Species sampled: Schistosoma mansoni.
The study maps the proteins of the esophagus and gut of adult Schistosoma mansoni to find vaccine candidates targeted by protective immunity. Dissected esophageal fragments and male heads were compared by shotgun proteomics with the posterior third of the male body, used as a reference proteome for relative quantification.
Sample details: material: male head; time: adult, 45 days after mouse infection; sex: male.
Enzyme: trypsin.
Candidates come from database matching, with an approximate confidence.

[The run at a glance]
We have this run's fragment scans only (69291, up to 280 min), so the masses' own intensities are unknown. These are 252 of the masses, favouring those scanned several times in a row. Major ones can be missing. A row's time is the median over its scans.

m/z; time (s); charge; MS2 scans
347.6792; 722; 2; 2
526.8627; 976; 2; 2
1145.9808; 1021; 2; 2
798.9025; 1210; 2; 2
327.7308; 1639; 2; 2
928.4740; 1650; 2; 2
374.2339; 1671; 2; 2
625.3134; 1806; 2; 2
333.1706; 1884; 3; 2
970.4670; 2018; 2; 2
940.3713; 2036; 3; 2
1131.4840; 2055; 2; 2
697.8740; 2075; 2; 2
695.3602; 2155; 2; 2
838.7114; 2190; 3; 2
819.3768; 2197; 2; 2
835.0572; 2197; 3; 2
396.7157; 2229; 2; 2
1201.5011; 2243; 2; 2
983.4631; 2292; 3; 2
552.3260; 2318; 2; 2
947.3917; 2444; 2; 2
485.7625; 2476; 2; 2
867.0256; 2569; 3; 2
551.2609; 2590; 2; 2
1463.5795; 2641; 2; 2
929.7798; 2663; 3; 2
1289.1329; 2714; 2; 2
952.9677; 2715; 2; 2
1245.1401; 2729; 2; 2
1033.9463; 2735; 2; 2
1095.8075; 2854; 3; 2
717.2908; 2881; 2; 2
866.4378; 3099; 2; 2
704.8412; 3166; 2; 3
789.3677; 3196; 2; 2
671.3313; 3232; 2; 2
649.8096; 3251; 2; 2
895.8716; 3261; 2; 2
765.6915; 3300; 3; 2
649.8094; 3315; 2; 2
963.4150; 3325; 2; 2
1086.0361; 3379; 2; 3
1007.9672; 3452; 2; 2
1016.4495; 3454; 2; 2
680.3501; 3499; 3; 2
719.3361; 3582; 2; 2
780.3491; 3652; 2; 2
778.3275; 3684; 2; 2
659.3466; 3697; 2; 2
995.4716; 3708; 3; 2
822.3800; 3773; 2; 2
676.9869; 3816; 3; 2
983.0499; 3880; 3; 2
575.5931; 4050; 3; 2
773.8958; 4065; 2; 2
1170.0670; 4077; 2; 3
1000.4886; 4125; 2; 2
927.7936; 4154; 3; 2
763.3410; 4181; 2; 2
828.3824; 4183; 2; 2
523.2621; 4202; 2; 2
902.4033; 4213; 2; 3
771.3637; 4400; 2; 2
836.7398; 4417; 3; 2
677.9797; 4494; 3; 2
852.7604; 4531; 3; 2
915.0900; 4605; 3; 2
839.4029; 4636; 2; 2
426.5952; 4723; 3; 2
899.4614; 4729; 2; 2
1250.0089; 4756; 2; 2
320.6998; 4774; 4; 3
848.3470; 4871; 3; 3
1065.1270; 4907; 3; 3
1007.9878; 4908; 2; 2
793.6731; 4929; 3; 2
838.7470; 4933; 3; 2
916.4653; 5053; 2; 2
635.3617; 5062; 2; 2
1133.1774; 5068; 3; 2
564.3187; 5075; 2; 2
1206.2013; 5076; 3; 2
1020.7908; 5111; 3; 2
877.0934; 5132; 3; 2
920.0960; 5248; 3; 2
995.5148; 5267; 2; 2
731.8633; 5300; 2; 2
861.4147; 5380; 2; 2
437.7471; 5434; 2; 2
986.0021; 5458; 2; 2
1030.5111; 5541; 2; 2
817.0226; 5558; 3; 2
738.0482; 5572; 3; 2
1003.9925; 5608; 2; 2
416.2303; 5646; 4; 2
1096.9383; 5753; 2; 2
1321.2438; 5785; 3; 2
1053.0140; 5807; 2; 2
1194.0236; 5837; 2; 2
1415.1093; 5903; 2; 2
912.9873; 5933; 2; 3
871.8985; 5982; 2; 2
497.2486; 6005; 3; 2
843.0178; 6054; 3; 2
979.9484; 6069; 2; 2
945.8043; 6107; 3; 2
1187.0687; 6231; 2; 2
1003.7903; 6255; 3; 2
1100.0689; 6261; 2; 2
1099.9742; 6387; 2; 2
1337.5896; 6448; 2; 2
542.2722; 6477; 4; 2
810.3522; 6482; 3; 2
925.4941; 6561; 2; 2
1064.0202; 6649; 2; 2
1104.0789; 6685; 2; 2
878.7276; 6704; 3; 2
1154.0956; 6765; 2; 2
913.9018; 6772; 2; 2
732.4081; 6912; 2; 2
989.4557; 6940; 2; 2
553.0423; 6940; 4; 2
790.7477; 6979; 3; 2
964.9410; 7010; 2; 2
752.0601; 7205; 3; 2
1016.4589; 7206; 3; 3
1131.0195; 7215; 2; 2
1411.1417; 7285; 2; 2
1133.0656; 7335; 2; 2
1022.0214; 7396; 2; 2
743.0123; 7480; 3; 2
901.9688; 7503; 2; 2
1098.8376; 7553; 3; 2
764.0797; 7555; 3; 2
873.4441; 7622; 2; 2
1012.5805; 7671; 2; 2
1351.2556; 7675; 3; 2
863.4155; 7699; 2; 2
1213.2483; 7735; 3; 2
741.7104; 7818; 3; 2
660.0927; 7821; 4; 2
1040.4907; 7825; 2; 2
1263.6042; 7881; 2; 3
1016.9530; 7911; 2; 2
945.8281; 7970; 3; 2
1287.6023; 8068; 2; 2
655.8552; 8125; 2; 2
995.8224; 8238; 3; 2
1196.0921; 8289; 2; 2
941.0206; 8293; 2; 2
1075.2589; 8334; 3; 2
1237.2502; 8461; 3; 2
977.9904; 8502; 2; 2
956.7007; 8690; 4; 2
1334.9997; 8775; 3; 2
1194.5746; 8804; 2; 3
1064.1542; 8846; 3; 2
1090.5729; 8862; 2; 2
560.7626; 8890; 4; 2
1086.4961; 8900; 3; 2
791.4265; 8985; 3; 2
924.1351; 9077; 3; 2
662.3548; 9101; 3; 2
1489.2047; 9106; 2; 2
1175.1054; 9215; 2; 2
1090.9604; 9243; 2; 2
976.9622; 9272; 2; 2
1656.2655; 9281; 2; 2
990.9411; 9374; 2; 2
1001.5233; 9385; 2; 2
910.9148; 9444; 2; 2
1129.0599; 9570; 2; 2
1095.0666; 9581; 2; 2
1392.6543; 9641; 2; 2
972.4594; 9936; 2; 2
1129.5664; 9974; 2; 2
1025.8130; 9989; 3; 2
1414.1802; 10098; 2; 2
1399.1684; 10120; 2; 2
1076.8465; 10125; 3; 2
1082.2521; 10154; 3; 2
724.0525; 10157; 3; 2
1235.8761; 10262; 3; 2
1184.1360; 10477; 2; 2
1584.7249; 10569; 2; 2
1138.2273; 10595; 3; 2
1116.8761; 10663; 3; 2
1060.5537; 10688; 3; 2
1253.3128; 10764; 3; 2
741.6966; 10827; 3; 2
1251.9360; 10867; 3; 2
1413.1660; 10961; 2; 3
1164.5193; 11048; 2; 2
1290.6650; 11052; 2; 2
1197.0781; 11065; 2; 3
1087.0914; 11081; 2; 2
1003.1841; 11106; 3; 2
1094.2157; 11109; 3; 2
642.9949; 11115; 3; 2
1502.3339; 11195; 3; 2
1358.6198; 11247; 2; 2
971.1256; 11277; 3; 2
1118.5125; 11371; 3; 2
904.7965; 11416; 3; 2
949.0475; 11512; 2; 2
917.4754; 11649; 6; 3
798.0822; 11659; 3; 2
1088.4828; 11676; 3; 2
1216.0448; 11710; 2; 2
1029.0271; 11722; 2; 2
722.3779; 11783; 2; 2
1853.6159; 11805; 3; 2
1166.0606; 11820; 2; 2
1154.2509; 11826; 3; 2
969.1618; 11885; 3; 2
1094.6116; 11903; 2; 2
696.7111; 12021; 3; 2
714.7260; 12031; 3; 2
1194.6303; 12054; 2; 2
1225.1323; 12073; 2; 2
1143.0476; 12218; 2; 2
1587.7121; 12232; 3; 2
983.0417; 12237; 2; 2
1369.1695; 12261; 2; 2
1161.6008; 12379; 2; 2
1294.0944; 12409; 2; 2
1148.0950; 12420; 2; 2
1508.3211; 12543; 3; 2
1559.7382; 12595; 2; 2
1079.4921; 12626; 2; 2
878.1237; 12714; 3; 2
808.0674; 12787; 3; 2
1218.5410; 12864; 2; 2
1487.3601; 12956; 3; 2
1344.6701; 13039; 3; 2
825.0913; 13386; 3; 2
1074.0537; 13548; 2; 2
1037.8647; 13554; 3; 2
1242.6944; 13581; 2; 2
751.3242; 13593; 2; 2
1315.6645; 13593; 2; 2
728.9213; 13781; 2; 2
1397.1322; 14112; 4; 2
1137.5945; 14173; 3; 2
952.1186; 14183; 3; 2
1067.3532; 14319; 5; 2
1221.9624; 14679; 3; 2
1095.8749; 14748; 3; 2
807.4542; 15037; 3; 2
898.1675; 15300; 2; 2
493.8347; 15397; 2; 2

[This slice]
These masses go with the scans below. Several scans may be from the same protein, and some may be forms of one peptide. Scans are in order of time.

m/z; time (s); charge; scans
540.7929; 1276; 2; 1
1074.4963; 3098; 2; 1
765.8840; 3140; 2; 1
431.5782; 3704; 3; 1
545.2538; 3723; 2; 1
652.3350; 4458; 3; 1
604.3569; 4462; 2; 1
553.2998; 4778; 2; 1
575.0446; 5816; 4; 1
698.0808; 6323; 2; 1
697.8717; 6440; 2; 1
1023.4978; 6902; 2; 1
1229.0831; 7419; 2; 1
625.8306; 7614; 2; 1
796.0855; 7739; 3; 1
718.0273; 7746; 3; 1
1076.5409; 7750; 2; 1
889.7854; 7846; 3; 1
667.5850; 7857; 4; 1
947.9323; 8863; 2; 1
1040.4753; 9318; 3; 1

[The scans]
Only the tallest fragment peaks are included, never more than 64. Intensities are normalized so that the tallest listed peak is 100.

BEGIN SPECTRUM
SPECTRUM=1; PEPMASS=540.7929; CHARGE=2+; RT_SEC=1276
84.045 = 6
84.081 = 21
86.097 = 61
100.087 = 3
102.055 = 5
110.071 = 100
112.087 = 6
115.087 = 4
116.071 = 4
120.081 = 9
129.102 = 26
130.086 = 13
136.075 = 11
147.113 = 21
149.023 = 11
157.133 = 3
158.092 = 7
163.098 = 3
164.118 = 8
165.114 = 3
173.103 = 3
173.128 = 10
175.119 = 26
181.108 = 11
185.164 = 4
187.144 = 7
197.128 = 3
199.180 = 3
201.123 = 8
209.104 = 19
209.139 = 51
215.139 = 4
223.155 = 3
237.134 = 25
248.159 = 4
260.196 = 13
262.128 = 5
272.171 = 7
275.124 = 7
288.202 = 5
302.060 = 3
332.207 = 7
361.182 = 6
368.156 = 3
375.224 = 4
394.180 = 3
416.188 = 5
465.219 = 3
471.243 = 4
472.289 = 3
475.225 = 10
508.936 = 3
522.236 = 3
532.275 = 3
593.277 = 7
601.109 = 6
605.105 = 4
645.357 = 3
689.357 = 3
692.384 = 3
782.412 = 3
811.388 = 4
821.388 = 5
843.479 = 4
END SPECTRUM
Best hit: HAANAGAIDLK (0.99)
Source protein: Delta-aminolevulinic acid dehydratase (A0A3Q0KFB6)
What each peak is: 147.113 y1 | 260.196 y2 | 375.224 y3 | 209.104 b2 | 394.180 b4 | 465.219 b5 | 522.236 b6 | 593.277 b7 | 821.388 b9 | 129.102 y1-H2O | 130.086 y1-NH3 | 262.128 b3-H2O | 181.108 a2 | 532.275 precursor-NH3 2+ | 84.081 Imm-K-NH3 | 86.097 Imm-L/I | 110.071 Imm-H

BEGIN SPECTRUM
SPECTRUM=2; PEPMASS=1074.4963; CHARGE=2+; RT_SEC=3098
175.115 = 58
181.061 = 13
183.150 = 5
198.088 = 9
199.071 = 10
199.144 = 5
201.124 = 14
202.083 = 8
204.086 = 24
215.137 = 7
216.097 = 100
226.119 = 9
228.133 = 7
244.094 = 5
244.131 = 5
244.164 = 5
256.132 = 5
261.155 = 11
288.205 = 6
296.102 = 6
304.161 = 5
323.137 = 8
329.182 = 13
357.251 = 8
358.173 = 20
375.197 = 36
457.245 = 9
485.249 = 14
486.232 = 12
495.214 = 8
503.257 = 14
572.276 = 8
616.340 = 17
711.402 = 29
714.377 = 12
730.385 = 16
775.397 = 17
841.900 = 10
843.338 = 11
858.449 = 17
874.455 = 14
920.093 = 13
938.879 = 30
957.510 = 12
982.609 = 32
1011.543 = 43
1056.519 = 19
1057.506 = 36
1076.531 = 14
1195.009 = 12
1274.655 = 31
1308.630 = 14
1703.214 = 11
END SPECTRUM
Best hit: SQIEN[Deamidated]GSGNSSEVQNLQNNK (0.45); SQIENGSGN[Deamidated]SSEVQNLQNNK (0.25); SQIENGSGNSSEVQNLQNNK with an M+1 precursor (0.15)
A deamidated peptide is hard to tell from a heavier isotope of the unmodified one.
Source protein: Putative rab6-interacting protein 2 (ERC protein 1) (A0A3Q0KGI4)
What each peak is for the leading candidate: 261.155 y2 | 375.197 y3 | 503.257 y4 | 616.340 y5 | 730.385 y6 | 858.449 y7 | 957.510 y8 | 216.097 b2 | 329.182 b3 | 244.131 y2-NH3 | 358.173 y3-NH3 | 485.249 y4-H2O | 486.232 y4-NH3 | 198.088 b2-H2O | 199.071 b2-NH3 | 202.083 int GSG

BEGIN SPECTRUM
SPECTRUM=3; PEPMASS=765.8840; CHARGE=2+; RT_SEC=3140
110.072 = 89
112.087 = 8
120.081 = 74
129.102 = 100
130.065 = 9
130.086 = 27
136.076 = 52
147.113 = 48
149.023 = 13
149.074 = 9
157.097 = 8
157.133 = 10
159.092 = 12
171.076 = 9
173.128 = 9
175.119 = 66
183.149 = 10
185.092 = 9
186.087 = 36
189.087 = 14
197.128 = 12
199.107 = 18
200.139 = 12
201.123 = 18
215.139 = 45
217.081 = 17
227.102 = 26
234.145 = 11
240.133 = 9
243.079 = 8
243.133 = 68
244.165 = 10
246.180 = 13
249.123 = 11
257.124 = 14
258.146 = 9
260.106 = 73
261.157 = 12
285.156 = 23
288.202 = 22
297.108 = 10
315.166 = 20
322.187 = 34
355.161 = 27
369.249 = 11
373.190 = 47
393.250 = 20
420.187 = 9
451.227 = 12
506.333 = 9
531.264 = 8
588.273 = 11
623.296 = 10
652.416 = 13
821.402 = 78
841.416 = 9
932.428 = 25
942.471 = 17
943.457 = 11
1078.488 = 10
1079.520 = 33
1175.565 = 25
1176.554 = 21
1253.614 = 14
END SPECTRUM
Best hit: IEIPEQPTSSSQSK (0.99)
Source protein: Putative rab6-interacting protein 2 (ERC protein 1) (A0A3Q0KGI4)
What each peak is: 147.113 y1 | 234.145 y2 | 623.296 y6 | 821.402 y8 | 1078.488 y10 | 1175.565 y11 | 588.273 y11 2+ | 243.133 b2 | 129.102 y1-H2O | 130.086 y1-NH3 | 932.428 y9-NH3 | 215.139 a2 | 355.161 int PEQ

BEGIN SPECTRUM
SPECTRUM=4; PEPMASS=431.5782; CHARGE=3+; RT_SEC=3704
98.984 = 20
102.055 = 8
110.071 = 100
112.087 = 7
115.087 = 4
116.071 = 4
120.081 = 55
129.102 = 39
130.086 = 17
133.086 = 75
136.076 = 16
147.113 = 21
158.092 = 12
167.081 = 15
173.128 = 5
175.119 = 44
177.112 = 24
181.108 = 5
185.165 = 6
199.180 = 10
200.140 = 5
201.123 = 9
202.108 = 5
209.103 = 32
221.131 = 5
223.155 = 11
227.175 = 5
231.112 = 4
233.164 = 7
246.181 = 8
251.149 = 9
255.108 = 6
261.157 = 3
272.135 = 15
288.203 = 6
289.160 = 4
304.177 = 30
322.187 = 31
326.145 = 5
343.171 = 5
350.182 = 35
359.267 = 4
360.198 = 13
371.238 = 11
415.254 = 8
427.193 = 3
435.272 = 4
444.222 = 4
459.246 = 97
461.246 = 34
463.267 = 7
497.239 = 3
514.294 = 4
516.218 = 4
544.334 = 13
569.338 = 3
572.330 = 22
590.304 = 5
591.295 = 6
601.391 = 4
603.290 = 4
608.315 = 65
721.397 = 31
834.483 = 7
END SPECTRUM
Best hit: HALHLLFTANR (0.99)
Source protein: dTMP kinase (G4VDI4)
What each peak is: 175.119 y1 | 289.160 y2 | 360.198 y3 | 461.246 y4 | 608.315 y5 | 721.397 y6 | 834.483 y7 | 209.103 b2 | 322.187 b3 | 459.246 b4 | 572.330 b5 | 158.092 y1-NH3 | 272.135 y2-NH3 | 343.171 y3-NH3 | 444.222 y4-NH3 | 590.304 y5-H2O | 304.177 b3-H2O | 181.108 a2 | 544.334 a5 | 199.180 int LL-CO | 223.155 int LH-CO | 227.175 int LL | 233.164 int LF-CO | 251.149 int LH | 261.157 int LF | 435.272 int ALHL | 110.071 Imm-H | 112.087 Imm-R-NH3 | 120.081 Imm-F

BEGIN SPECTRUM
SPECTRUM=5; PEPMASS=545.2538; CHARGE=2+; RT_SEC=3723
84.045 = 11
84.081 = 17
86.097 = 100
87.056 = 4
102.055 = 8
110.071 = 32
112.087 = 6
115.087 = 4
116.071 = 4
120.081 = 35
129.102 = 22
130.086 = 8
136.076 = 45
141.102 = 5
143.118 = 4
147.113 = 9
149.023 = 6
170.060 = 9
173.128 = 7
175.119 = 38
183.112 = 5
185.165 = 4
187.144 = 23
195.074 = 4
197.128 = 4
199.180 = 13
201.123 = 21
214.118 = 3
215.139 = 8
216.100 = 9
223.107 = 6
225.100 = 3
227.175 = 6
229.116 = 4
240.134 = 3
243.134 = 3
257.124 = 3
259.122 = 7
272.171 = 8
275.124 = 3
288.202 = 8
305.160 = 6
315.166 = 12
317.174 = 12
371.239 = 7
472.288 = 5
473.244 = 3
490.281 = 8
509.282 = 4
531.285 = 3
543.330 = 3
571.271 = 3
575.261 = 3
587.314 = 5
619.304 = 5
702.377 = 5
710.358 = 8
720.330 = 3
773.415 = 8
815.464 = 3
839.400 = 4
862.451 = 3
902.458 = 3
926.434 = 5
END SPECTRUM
Best hit: YSEGYPFAR (0.99)
Source protein: Serine hydroxymethyltransferase (G4V7S8)
What each peak is: 175.119 y1 | 490.281 y4 | 710.358 y6 | 839.400 y7 | 926.434 y8 | 473.244 y4-NH3 | 223.107 a2 | 84.045 Imm-E-H2O | 102.055 Imm-E | 112.087 Imm-R-NH3 | 120.081 Imm-F | 136.076 Imm-Y

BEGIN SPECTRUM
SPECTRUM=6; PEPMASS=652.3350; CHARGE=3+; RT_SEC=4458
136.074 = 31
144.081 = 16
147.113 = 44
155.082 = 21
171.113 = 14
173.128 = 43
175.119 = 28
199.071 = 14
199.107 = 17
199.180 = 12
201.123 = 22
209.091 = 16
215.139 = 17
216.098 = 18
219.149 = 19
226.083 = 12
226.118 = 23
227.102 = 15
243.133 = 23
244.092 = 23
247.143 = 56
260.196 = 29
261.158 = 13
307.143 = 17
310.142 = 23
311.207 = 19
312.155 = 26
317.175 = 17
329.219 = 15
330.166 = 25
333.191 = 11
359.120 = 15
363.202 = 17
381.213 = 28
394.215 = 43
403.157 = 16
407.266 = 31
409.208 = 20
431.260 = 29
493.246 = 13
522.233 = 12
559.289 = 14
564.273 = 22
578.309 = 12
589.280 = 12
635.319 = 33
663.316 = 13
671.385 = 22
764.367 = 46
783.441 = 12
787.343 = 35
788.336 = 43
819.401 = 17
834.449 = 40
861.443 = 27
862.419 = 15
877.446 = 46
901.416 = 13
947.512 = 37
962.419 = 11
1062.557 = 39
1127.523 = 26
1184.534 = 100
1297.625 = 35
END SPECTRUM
Best hit: SKLESIIGPEIHEC[Carbamidomethyl]TNK (0.99)
Source protein: dTMP kinase (G4VDI4)
What each peak is: 147.113 y1 | 261.158 y2 | 522.233 y4 | 788.336 y6 | 901.416 y7 | 1127.523 y9 | 1184.534 y10 | 1297.625 y11 | 329.219 b3 | 861.443 y15-H2O 2+ | 199.107 b2-NH3 | 311.207 b3-H2O | 312.155 int LES-H2O | 330.166 int LES

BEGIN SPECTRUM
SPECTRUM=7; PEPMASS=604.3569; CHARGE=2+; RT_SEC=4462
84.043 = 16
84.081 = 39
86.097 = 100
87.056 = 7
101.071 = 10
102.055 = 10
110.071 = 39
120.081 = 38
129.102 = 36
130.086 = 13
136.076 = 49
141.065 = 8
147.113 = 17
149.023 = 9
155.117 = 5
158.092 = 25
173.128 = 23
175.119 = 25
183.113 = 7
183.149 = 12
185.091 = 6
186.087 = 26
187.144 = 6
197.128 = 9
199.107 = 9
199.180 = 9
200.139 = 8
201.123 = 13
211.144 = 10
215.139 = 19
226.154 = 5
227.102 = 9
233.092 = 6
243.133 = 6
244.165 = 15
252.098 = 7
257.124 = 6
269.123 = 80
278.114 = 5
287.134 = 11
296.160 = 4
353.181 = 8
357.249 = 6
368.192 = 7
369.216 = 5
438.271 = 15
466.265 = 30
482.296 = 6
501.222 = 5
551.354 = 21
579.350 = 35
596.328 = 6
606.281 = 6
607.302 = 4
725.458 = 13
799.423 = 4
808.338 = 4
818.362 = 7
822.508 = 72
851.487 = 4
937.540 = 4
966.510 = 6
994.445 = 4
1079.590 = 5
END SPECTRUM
Best hit: NATVPPTGILPK (0.99)
Source protein: Putative alpha-actinin (G4VB07)
What each peak is: 147.113 y1 | 244.165 y2 | 357.249 y3 | 725.458 y7 | 822.508 y8 | 186.087 b2 | 287.134 b3 | 129.102 y1-H2O | 130.086 y1-NH3 | 226.154 y2-H2O | 269.123 b3-H2O | 368.192 b4-H2O | 87.056 a1 | 158.092 a2 | 296.160 int PPT | 353.181 int PPTG | 466.265 int PPTGI | 482.296 int PTGIL | 579.350 int PPTGIL | 84.081 Imm-K-NH3 | 86.097 Imm-L/I
Further peaks fit a co-eluting peptide: YNINSPESVSDHMYR (3+, m/z 604.61): 175.119 y1 | 278.114 b2 | 606.281 y4 | 808.338 y6 | 818.362 b7 | 994.445 y8

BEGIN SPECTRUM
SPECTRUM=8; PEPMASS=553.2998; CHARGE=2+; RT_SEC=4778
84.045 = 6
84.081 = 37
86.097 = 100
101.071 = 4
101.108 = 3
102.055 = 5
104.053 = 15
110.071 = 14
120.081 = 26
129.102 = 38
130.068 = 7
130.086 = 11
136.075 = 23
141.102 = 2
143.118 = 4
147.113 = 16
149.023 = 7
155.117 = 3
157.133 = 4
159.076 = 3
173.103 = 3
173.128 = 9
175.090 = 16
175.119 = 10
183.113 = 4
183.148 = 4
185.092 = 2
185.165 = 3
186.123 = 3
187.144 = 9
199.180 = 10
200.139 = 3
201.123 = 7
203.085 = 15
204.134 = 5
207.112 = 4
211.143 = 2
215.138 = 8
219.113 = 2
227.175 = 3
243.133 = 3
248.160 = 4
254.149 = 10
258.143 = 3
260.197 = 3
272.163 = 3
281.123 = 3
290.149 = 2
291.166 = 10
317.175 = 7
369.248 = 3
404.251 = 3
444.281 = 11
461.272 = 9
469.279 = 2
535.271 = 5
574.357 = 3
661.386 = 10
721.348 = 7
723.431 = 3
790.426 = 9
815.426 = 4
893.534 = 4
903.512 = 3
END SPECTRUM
Best hit: MAIESIGLSGK (0.99)
Source protein: Delta-aminolevulinic acid dehydratase (A0A3Q0KFB6)
What each peak is: 147.113 y1 | 204.134 y2 | 291.166 y3 | 404.251 y4 | 461.272 y5 | 574.357 y6 | 661.386 y7 | 790.426 y8 | 903.512 y9 | 203.085 b2 | 815.426 b8 | 129.102 y1-H2O | 130.086 y1-NH3 | 186.123 y2-H2O | 175.090 a2 | 258.143 int SIG | 84.045 Imm-E-H2O | 84.081 Imm-K-NH3 | 86.097 Imm-L/I | 101.108 Imm-K | 102.055 Imm-E | 104.053 Imm-M

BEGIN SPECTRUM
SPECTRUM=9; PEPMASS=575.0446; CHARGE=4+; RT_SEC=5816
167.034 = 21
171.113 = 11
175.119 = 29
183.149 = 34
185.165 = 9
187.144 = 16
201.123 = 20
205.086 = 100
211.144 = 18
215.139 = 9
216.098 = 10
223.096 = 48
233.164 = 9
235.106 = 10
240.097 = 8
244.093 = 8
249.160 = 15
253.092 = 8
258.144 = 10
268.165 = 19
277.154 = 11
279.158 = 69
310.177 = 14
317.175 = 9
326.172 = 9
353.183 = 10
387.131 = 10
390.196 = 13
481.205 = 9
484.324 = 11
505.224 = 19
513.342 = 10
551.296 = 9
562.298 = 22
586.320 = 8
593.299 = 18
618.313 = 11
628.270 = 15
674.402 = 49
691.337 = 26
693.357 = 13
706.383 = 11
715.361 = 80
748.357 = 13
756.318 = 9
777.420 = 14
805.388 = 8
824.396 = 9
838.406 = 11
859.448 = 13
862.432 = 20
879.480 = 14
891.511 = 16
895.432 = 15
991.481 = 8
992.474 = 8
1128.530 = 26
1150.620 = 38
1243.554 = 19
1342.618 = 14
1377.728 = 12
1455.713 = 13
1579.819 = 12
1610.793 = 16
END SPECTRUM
Best hit: unassigned
A peptide near this m/z would explain some peaks: IGPIVDHEFPLDNEK (3+, m/z 574.96): 171.113 b2 | 268.165 b3 | 390.196 y3 | 505.224 y4 | 618.313 y5 | 715.361 y6 | 862.432 y7 | 1128.530 y9 | 1243.554 y10 | 1455.713 y12

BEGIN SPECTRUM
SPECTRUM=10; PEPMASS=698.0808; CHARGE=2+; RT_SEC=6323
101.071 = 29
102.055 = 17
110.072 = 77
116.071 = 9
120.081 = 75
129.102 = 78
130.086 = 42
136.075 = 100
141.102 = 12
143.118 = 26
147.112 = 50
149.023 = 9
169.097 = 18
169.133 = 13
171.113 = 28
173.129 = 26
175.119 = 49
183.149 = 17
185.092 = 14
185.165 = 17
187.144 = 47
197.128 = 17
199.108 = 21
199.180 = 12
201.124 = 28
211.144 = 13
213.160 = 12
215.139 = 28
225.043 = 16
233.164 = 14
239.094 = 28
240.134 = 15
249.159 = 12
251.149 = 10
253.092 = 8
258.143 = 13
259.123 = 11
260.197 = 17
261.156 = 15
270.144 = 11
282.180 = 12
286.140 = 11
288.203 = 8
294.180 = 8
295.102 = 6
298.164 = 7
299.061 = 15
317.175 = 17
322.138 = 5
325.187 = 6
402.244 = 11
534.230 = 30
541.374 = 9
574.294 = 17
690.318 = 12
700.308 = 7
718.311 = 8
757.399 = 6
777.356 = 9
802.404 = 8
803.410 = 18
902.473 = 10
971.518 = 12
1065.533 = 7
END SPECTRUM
Best hit: unidentified

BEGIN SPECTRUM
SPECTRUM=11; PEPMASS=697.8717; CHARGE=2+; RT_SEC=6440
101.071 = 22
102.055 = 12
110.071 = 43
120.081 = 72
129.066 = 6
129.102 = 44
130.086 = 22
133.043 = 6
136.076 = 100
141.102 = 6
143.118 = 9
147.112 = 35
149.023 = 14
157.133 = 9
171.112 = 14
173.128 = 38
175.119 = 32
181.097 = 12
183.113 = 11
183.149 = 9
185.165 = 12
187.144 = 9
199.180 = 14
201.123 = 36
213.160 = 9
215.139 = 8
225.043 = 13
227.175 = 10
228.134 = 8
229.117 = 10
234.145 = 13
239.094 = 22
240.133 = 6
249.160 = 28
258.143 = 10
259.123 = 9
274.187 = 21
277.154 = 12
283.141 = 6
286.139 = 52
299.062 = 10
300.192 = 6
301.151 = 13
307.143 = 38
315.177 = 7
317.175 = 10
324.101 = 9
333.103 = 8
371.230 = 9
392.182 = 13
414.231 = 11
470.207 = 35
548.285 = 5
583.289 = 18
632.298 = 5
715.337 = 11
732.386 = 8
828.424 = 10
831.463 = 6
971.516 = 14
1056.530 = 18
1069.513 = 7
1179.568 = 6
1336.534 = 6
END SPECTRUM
Best hit: IGDINSVIIYC[Carbamidomethyl]K (0.99)
Source protein: Multivesicular body subunit 12A (A0A3Q0KEF9)
What each peak is: 147.112 y1 | 307.143 y2 | 470.207 y3 | 583.289 y4 | 171.112 b2 | 286.139 b3 | 129.102 y1-H2O | 130.086 y1-NH3 | 143.118 a2 | 258.143 a3 | 283.141 int NSV-H2O | 300.192 int SVI | 301.151 int NSV | 414.231 int INSV | 133.043 Imm-C(cam) | 136.076 Imm-Y

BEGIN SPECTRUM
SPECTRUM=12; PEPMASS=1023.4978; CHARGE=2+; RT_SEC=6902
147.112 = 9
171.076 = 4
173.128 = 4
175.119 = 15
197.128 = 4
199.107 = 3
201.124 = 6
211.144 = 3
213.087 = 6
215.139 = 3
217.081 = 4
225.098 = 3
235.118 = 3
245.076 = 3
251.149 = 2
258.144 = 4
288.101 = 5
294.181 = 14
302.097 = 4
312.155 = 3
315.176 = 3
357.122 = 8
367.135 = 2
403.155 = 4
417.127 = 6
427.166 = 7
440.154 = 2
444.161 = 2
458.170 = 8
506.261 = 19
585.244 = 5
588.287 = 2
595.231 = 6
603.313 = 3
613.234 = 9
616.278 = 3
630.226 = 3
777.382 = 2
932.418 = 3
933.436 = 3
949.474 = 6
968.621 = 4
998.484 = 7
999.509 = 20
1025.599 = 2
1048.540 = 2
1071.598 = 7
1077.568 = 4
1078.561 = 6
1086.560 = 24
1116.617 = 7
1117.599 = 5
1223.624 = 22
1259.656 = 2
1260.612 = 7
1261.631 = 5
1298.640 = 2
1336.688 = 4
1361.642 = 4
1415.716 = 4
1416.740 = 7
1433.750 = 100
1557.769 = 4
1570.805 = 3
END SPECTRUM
Best hit: [Acetyl]-MNSTHPLHSSYSNLLFR (0.99)
Source protein: Delta-aminolevulinic acid dehydratase (A0A3Q0KFB6)
What each peak is: 175.119 y1 | 999.509 y8 | 1086.560 y9 | 1223.624 y10 | 1336.688 y11 | 1433.750 y12 | 1570.805 y13 | 288.101 b2 | 613.234 b5 | 603.313 y10-H2O 2+ | 1415.716 y12-H2O | 1416.740 y12-NH3 | 777.382 y13-NH3 2+ | 357.122 b3-H2O | 458.170 b4-H2O | 595.231 b5-H2O | 585.244 a5 | 211.144 int PL | 225.098 int HS | 235.118 int HP | 251.149 int LH

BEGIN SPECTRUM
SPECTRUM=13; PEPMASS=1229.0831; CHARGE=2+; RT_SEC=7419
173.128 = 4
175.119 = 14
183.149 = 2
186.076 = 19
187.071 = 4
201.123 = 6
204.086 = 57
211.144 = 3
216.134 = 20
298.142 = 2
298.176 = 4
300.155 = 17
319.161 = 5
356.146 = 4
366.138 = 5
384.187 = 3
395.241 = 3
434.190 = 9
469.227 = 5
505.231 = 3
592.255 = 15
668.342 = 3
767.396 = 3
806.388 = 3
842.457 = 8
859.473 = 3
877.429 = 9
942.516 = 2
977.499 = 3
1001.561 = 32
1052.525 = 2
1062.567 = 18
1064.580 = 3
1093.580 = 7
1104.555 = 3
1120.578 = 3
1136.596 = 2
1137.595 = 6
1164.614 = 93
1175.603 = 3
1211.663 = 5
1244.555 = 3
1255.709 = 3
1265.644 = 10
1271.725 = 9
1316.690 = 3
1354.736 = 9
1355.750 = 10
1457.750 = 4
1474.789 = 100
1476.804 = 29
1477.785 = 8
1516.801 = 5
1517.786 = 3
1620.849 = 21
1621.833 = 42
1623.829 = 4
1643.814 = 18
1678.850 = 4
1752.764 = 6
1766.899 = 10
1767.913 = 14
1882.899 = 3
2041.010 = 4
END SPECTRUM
Best hit: none found

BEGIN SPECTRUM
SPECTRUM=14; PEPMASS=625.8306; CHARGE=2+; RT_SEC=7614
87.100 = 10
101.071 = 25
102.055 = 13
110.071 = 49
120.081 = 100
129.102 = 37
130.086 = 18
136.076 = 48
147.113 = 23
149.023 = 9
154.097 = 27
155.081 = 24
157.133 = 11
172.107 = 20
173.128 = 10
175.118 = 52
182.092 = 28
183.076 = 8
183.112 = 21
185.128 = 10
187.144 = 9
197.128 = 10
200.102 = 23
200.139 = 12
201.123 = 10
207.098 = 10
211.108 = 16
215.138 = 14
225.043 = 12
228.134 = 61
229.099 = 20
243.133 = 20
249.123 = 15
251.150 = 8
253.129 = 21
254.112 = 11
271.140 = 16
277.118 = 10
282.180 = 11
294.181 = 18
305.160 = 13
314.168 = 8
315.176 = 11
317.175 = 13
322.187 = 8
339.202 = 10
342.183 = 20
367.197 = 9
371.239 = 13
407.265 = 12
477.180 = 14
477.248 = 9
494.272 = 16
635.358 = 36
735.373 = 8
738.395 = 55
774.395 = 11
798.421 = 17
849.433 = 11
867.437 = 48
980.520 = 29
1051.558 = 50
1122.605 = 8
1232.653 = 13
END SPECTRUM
Best hit: QAALELMTAFR (0.99)
Source protein: Delta-aminolevulinic acid dehydratase (A0A3Q0KFB6)
What each peak is: 175.118 y1 | 322.187 y2 | 494.272 y4 | 738.395 y6 | 867.437 y7 | 980.520 y8 | 1051.558 y9 | 1122.605 y10 | 200.102 b2 | 271.140 b3 | 305.160 y2-NH3 | 477.248 y4-NH3 | 849.433 y7-H2O | 182.092 b2-H2O | 183.076 b2-NH3 | 253.129 b3-H2O | 254.112 b3-NH3 | 367.197 b4-NH3 | 101.071 a1 | 172.107 a2 | 157.133 int AL-CO | 185.128 int AL | 215.138 int LE-CO | 243.133 int LE | 314.168 int ALE | 102.055 Imm-E | 120.081 Imm-F

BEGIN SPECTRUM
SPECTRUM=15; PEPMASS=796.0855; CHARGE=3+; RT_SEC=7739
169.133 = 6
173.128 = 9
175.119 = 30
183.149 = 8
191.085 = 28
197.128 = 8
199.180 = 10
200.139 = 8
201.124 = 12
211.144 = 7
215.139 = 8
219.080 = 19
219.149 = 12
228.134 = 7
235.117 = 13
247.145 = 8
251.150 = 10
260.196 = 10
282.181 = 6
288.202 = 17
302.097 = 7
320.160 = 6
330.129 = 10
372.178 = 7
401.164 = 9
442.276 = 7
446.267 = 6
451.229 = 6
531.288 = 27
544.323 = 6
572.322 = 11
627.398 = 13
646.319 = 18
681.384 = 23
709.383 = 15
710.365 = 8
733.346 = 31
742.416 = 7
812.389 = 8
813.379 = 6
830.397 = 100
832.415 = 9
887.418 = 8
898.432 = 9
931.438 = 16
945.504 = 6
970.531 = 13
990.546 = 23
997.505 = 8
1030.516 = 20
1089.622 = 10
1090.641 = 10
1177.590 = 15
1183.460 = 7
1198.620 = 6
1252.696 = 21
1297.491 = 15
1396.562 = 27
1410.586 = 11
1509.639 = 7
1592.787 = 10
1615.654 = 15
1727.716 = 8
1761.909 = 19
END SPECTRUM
Best hit: [Gln->pyro-Glu]-QLLPHHPLAVYHVSGEYAMLK (0.90)
Source protein: Delta-aminolevulinic acid dehydratase (A0A3Q0KFB6)
What each peak is: 260.196 y2 | 898.432 y8 | 997.505 y9 | 572.322 b5 | 709.383 b6 | 990.546 b9 | 1089.622 b10 | 1252.696 b11 | 1761.909 b16 | 197.128 a2 | 544.323 a5 | 681.384 a6

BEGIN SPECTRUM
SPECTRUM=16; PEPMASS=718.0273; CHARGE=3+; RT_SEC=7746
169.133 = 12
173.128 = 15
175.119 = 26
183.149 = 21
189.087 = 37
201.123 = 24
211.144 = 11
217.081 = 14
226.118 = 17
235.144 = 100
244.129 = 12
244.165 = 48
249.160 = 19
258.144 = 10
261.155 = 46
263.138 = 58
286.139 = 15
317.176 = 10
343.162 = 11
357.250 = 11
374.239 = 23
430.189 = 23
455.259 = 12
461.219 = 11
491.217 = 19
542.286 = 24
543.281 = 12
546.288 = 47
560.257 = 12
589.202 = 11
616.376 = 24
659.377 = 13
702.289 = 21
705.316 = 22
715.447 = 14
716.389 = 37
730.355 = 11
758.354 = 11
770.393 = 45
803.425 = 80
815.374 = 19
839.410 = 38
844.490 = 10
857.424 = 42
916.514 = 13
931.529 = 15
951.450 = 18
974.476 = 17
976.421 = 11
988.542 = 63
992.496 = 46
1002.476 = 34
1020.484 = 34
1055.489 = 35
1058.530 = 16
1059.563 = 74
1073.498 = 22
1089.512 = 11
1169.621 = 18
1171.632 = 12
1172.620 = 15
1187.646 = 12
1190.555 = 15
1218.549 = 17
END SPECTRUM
Best hit: DTPLGHHLDSYLSGIGDINK (0.99)
Source protein: dTMP kinase (G4VDI4)
What each peak is: 261.155 y2 | 374.239 y3 | 546.288 y5 | 659.377 y6 | 716.389 y7 | 803.425 y8 | 916.514 y9 | 217.081 b2 | 758.354 b7 | 1073.498 b10 | 244.129 y2-NH3 | 1055.489 b10-H2O | 1218.549 b11-H2O | 189.087 a2 | 286.139 a3 | 258.144 int LSG | 343.162 int DIN | 542.286 int PLGHH

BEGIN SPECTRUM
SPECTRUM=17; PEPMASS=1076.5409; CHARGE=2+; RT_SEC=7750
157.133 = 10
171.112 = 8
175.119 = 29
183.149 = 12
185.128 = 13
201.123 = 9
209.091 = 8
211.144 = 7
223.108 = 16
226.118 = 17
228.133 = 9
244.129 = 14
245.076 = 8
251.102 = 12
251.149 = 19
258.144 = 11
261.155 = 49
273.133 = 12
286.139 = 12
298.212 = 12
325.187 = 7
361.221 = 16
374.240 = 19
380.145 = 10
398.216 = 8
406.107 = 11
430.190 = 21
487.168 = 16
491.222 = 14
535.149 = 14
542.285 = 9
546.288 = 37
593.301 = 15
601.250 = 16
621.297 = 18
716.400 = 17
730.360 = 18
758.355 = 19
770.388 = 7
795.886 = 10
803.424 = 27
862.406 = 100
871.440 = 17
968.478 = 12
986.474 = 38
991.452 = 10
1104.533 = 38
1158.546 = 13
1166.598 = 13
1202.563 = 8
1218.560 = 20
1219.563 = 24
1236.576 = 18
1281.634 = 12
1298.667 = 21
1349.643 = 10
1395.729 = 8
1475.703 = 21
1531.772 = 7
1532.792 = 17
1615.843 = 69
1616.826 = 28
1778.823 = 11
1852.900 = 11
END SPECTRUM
The same neutral mass as scan 16, in a different charge state and at about the same time. Recurring here: scan 16's b7, y2, y3, y5, y7 and y8.
Best hit: DTPLGHHLDSYLSGIGDINK (0.99)
Source protein: dTMP kinase (G4VDI4)
What each peak is: 261.155 y2 | 374.240 y3 | 546.288 y5 | 716.400 y7 | 803.424 y8 | 1166.598 y11 | 1281.634 y12 | 1531.772 y14 | 621.297 b6 | 758.355 b7 | 871.440 b8 | 986.474 b9 | 1236.576 b11 | 1349.643 b12 | 1778.823 b17 | 244.129 y2-NH3 | 1218.560 b11-H2O | 1475.703 b14-H2O | 286.139 a3 | 593.301 a6 | 730.360 a7 | 228.133 int GIG | 258.144 int LSG | 542.285 int PLGHH | 1219.563 b11-H2O isotope

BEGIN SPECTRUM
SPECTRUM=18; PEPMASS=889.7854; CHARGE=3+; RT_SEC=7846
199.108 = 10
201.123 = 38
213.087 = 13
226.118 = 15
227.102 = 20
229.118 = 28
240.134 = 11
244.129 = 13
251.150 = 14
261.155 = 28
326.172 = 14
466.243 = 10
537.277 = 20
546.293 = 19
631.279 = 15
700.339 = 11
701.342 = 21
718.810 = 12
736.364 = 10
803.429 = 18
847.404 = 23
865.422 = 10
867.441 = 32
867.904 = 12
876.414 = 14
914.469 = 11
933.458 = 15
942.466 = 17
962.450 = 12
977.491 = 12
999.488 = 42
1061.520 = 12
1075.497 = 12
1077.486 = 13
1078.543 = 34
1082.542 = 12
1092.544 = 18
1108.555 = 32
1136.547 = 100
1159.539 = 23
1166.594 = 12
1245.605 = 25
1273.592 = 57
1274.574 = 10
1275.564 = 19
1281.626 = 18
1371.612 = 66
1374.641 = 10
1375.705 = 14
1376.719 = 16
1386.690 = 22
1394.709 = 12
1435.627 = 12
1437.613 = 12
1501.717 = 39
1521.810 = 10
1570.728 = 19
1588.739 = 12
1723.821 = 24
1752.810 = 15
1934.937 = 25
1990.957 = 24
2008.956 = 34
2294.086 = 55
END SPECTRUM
Against scan 17, the neutral mass is about 515.27 Da heavier. The peaks in common include scan 17's y2, y5, y8, y11 and y12. Moved by the same mass: that scan's b6 to 1136.547 (b10 here), b8 to 1386.690 (b12 here), b9 to 1501.717 (b13 here), b17 to 2294.086 (b21 here).
Best hit: FPDRDTPLGHHLDSYLSGIGDINK (0.90)
Source protein: dTMP kinase (G4VDI4)
What each peak is: 261.155 y2 | 546.293 y5 | 803.429 y8 | 1166.594 y11 | 1281.626 y12 | 1394.709 y13 | 631.279 b5 | 942.466 b8 | 999.488 b9 | 1136.547 b10 | 1273.592 b11 | 1386.690 b12 | 1501.717 b13 | 1588.739 b14 | 876.414 b15 2+ | 2008.956 b18 | 1061.520 b19 2+ | 2294.086 b21 | 244.129 y2-NH3 | 1376.719 y13-H2O | 1570.728 b14-H2O | 867.904 b15-NH3 2+ | 1934.937 b17-NH3 | 1990.957 b18-H2O | 914.469 a8 | 1108.555 a10 | 1245.605 a11 | 199.108 int TP | 201.123 int LS | 213.087 int PD | 251.150 int HL
Further peaks fit a co-eluting peptide: DLIPDM[Oxidation]NNFYAQYR (2+, m/z 888.41): 229.118 b2 | 466.243 y3 | 537.277 y4 | 700.339 y5 | 847.404 y6 | 1075.497 y8

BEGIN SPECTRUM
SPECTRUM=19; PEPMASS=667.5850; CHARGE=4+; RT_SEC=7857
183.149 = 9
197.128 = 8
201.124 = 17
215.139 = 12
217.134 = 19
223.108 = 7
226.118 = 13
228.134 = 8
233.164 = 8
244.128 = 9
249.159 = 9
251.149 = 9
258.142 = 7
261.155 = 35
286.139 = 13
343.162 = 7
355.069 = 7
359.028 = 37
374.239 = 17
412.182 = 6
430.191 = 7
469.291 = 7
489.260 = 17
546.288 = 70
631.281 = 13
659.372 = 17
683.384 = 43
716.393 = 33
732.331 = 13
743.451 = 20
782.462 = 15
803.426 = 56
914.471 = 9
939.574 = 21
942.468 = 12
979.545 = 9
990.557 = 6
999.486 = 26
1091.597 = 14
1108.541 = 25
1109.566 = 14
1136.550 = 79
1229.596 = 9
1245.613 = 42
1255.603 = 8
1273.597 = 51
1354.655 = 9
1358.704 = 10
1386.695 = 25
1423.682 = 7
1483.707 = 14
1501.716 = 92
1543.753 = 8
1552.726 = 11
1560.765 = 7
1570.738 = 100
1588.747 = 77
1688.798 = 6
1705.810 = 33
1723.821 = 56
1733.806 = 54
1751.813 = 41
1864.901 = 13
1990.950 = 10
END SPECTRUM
The same neutral mass as scan 18, at another charge and at about the same time. Shared peaks include that scan's b10, b11, b12, b13, b14, y2, y5 and y8.
Best hit: FPDRDTPLGHHLDSYLSGIGDINK (0.99)
Source protein: dTMP kinase (G4VDI4)
What each peak is: 261.155 y2 | 374.239 y3 | 546.288 y5 | 659.372 y6 | 716.393 y7 | 803.426 y8 | 631.281 b5 | 732.331 b6 | 942.468 b8 | 999.486 b9 | 1136.550 b10 | 1273.597 b11 | 1386.695 b12 | 1501.716 b13 | 1588.747 b14 | 1751.813 b15 | 1864.901 b16 | 244.128 y2-NH3 | 1255.603 b11-H2O | 1483.707 b13-H2O | 1570.738 b14-H2O | 1733.806 b15-H2O | 1990.950 b18-H2O | 217.134 a2 | 914.471 a8 | 1245.613 a11 | 1358.704 a12 | 1723.821 a15 | 201.124 int LS | 228.134 int IN | 251.149 int HL | 286.139 int IGD | 343.162 int DIN

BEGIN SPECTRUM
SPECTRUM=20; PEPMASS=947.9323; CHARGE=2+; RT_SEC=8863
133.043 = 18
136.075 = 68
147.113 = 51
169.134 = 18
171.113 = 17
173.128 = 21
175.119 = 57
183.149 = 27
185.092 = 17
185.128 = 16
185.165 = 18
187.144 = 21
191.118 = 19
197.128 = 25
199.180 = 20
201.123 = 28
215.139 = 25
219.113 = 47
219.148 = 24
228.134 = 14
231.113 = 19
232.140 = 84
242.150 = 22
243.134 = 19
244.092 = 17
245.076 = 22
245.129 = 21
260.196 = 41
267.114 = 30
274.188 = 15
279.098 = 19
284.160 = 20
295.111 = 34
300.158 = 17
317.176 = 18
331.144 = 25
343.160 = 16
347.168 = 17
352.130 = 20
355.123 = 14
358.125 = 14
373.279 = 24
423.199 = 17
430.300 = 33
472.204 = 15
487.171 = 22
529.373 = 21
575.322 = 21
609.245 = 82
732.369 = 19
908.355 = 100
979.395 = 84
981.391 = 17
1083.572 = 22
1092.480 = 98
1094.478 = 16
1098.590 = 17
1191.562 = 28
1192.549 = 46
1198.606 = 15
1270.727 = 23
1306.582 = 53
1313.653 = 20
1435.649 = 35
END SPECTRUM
Best hit: FALEGADVIAPSDMMDGR (0.99)
Source protein: Delta-aminolevulinic acid dehydratase (A0A3Q0KFB6)
What each peak is: 175.119 y1 | 232.140 y2 | 347.168 y3 | 609.245 y5 | 908.355 y8 | 979.395 y9 | 1092.480 y10 | 1191.562 y11 | 1306.582 y12 | 219.113 b2 | 191.118 a2 | 244.092 int GAD | 300.158 int LEG | 343.160 int GADV

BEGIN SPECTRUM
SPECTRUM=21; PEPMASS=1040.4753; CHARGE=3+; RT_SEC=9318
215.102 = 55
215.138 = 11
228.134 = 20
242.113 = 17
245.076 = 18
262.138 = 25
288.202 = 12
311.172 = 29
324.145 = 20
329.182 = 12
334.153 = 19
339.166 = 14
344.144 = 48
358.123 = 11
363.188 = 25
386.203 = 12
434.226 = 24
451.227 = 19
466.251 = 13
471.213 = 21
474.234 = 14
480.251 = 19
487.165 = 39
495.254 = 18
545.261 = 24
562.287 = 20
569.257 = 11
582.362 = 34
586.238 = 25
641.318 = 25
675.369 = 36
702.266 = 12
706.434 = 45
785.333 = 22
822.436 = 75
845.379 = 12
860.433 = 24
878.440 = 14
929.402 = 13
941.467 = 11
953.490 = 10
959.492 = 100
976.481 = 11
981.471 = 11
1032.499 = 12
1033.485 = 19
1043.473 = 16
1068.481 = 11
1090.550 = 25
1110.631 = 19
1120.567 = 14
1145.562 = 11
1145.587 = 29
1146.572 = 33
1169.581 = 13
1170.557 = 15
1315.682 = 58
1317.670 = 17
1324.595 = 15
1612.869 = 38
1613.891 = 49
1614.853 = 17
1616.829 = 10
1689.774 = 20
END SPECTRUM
Best hit: DVELDNKDNDDETDSVGLWHFIQATDK (0.99)
Source protein: dTMP kinase (G4VDI4)
What each peak is: 262.138 y2 | 363.188 y3 | 434.226 y4 | 562.287 y5 | 675.369 y6 | 822.436 y7 | 959.492 y8 | 480.251 y8 2+ | 1145.562 y9 | 1315.682 y11 | 1616.829 y14 | 981.471 y17 2+ | 215.102 b2 | 344.144 b3 | 1043.473 b9 | 545.261 y5-NH3 | 329.182 y6-H2O 2+ | 941.467 y8-H2O | 471.213 int WHF

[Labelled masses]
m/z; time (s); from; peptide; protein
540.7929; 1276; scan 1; HAANAGAIDLK; Delta-aminolevulinic acid dehydratase (A0A3Q0KFB6)
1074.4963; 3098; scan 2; SQIEN[Deamidated]GSGNSSEVQNLQNNK (uncertain); Putative rab6-interacting protein 2 (ERC protein 1) (A0A3Q0KGI4)
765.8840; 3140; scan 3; IEIPEQPTSSSQSK; Putative rab6-interacting protein 2 (ERC protein 1) (A0A3Q0KGI4)
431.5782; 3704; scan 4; HALHLLFTANR; dTMP kinase (G4VDI4)
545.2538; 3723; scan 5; YSEGYPFAR; Serine hydroxymethyltransferase (G4V7S8)
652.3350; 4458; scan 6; SKLESIIGPEIHEC[Carbamidomethyl]TNK; dTMP kinase (G4VDI4)
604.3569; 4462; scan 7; NATVPPTGILPK; Putative alpha-actinin (G4VB07)
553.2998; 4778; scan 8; MAIESIGLSGK; Delta-aminolevulinic acid dehydratase (A0A3Q0KFB6)
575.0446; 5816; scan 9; not assigned; -
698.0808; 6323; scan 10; not assigned; -
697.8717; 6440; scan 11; IGDINSVIIYC[Carbamidomethyl]K; Multivesicular body subunit 12A (A0A3Q0KEF9)
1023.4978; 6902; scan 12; [Acetyl]-MNSTHPLHSSYSNLLFR; Delta-aminolevulinic acid dehydratase (A0A3Q0KFB6)
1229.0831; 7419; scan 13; not assigned; -
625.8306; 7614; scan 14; QAALELMTAFR; Delta-aminolevulinic acid dehydratase (A0A3Q0KFB6)
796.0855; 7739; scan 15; [Gln->pyro-Glu]-QLLPHHPLAVYHVSGEYAMLK; Delta-aminolevulinic acid dehydratase (A0A3Q0KFB6)
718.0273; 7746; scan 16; DTPLGHHLDSYLSGIGDINK; dTMP kinase (G4VDI4)
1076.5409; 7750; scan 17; DTPLGHHLDSYLSGIGDINK; dTMP kinase (G4VDI4)
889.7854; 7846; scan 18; FPDRDTPLGHHLDSYLSGIGDINK; dTMP kinase (G4VDI4)
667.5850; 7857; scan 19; FPDRDTPLGHHLDSYLSGIGDINK; dTMP kinase (G4VDI4)
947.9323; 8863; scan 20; FALEGADVIAPSDMMDGR; Delta-aminolevulinic acid dehydratase (A0A3Q0KFB6)
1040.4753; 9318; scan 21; DVELDNKDNDDETDSVGLWHFIQATDK; dTMP kinase (G4VDI4)

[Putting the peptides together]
- Scans 1, 8, 12, 14, 15 and 20: 6 peptides of Delta-aminolevulinic acid dehydratase (A0A3Q0KFB6). These scans cover residues 1-17, 157-174, 180-190 and 266-308 of its 333 residues.
- Scans 2 and 3: 2 peptides of Putative rab6-interacting protein 2 (ERC protein 1) (A0A3Q0KGI4). These scans cover residues 401-414 and 476-495 of its 517 residues.
- Scans 4, 6, 16, 17, 18, 19 and 21: 5 peptides of dTMP kinase (G4VDI4). These scans cover residues 45-79, 176-202 and 217-233 of its 235 residues.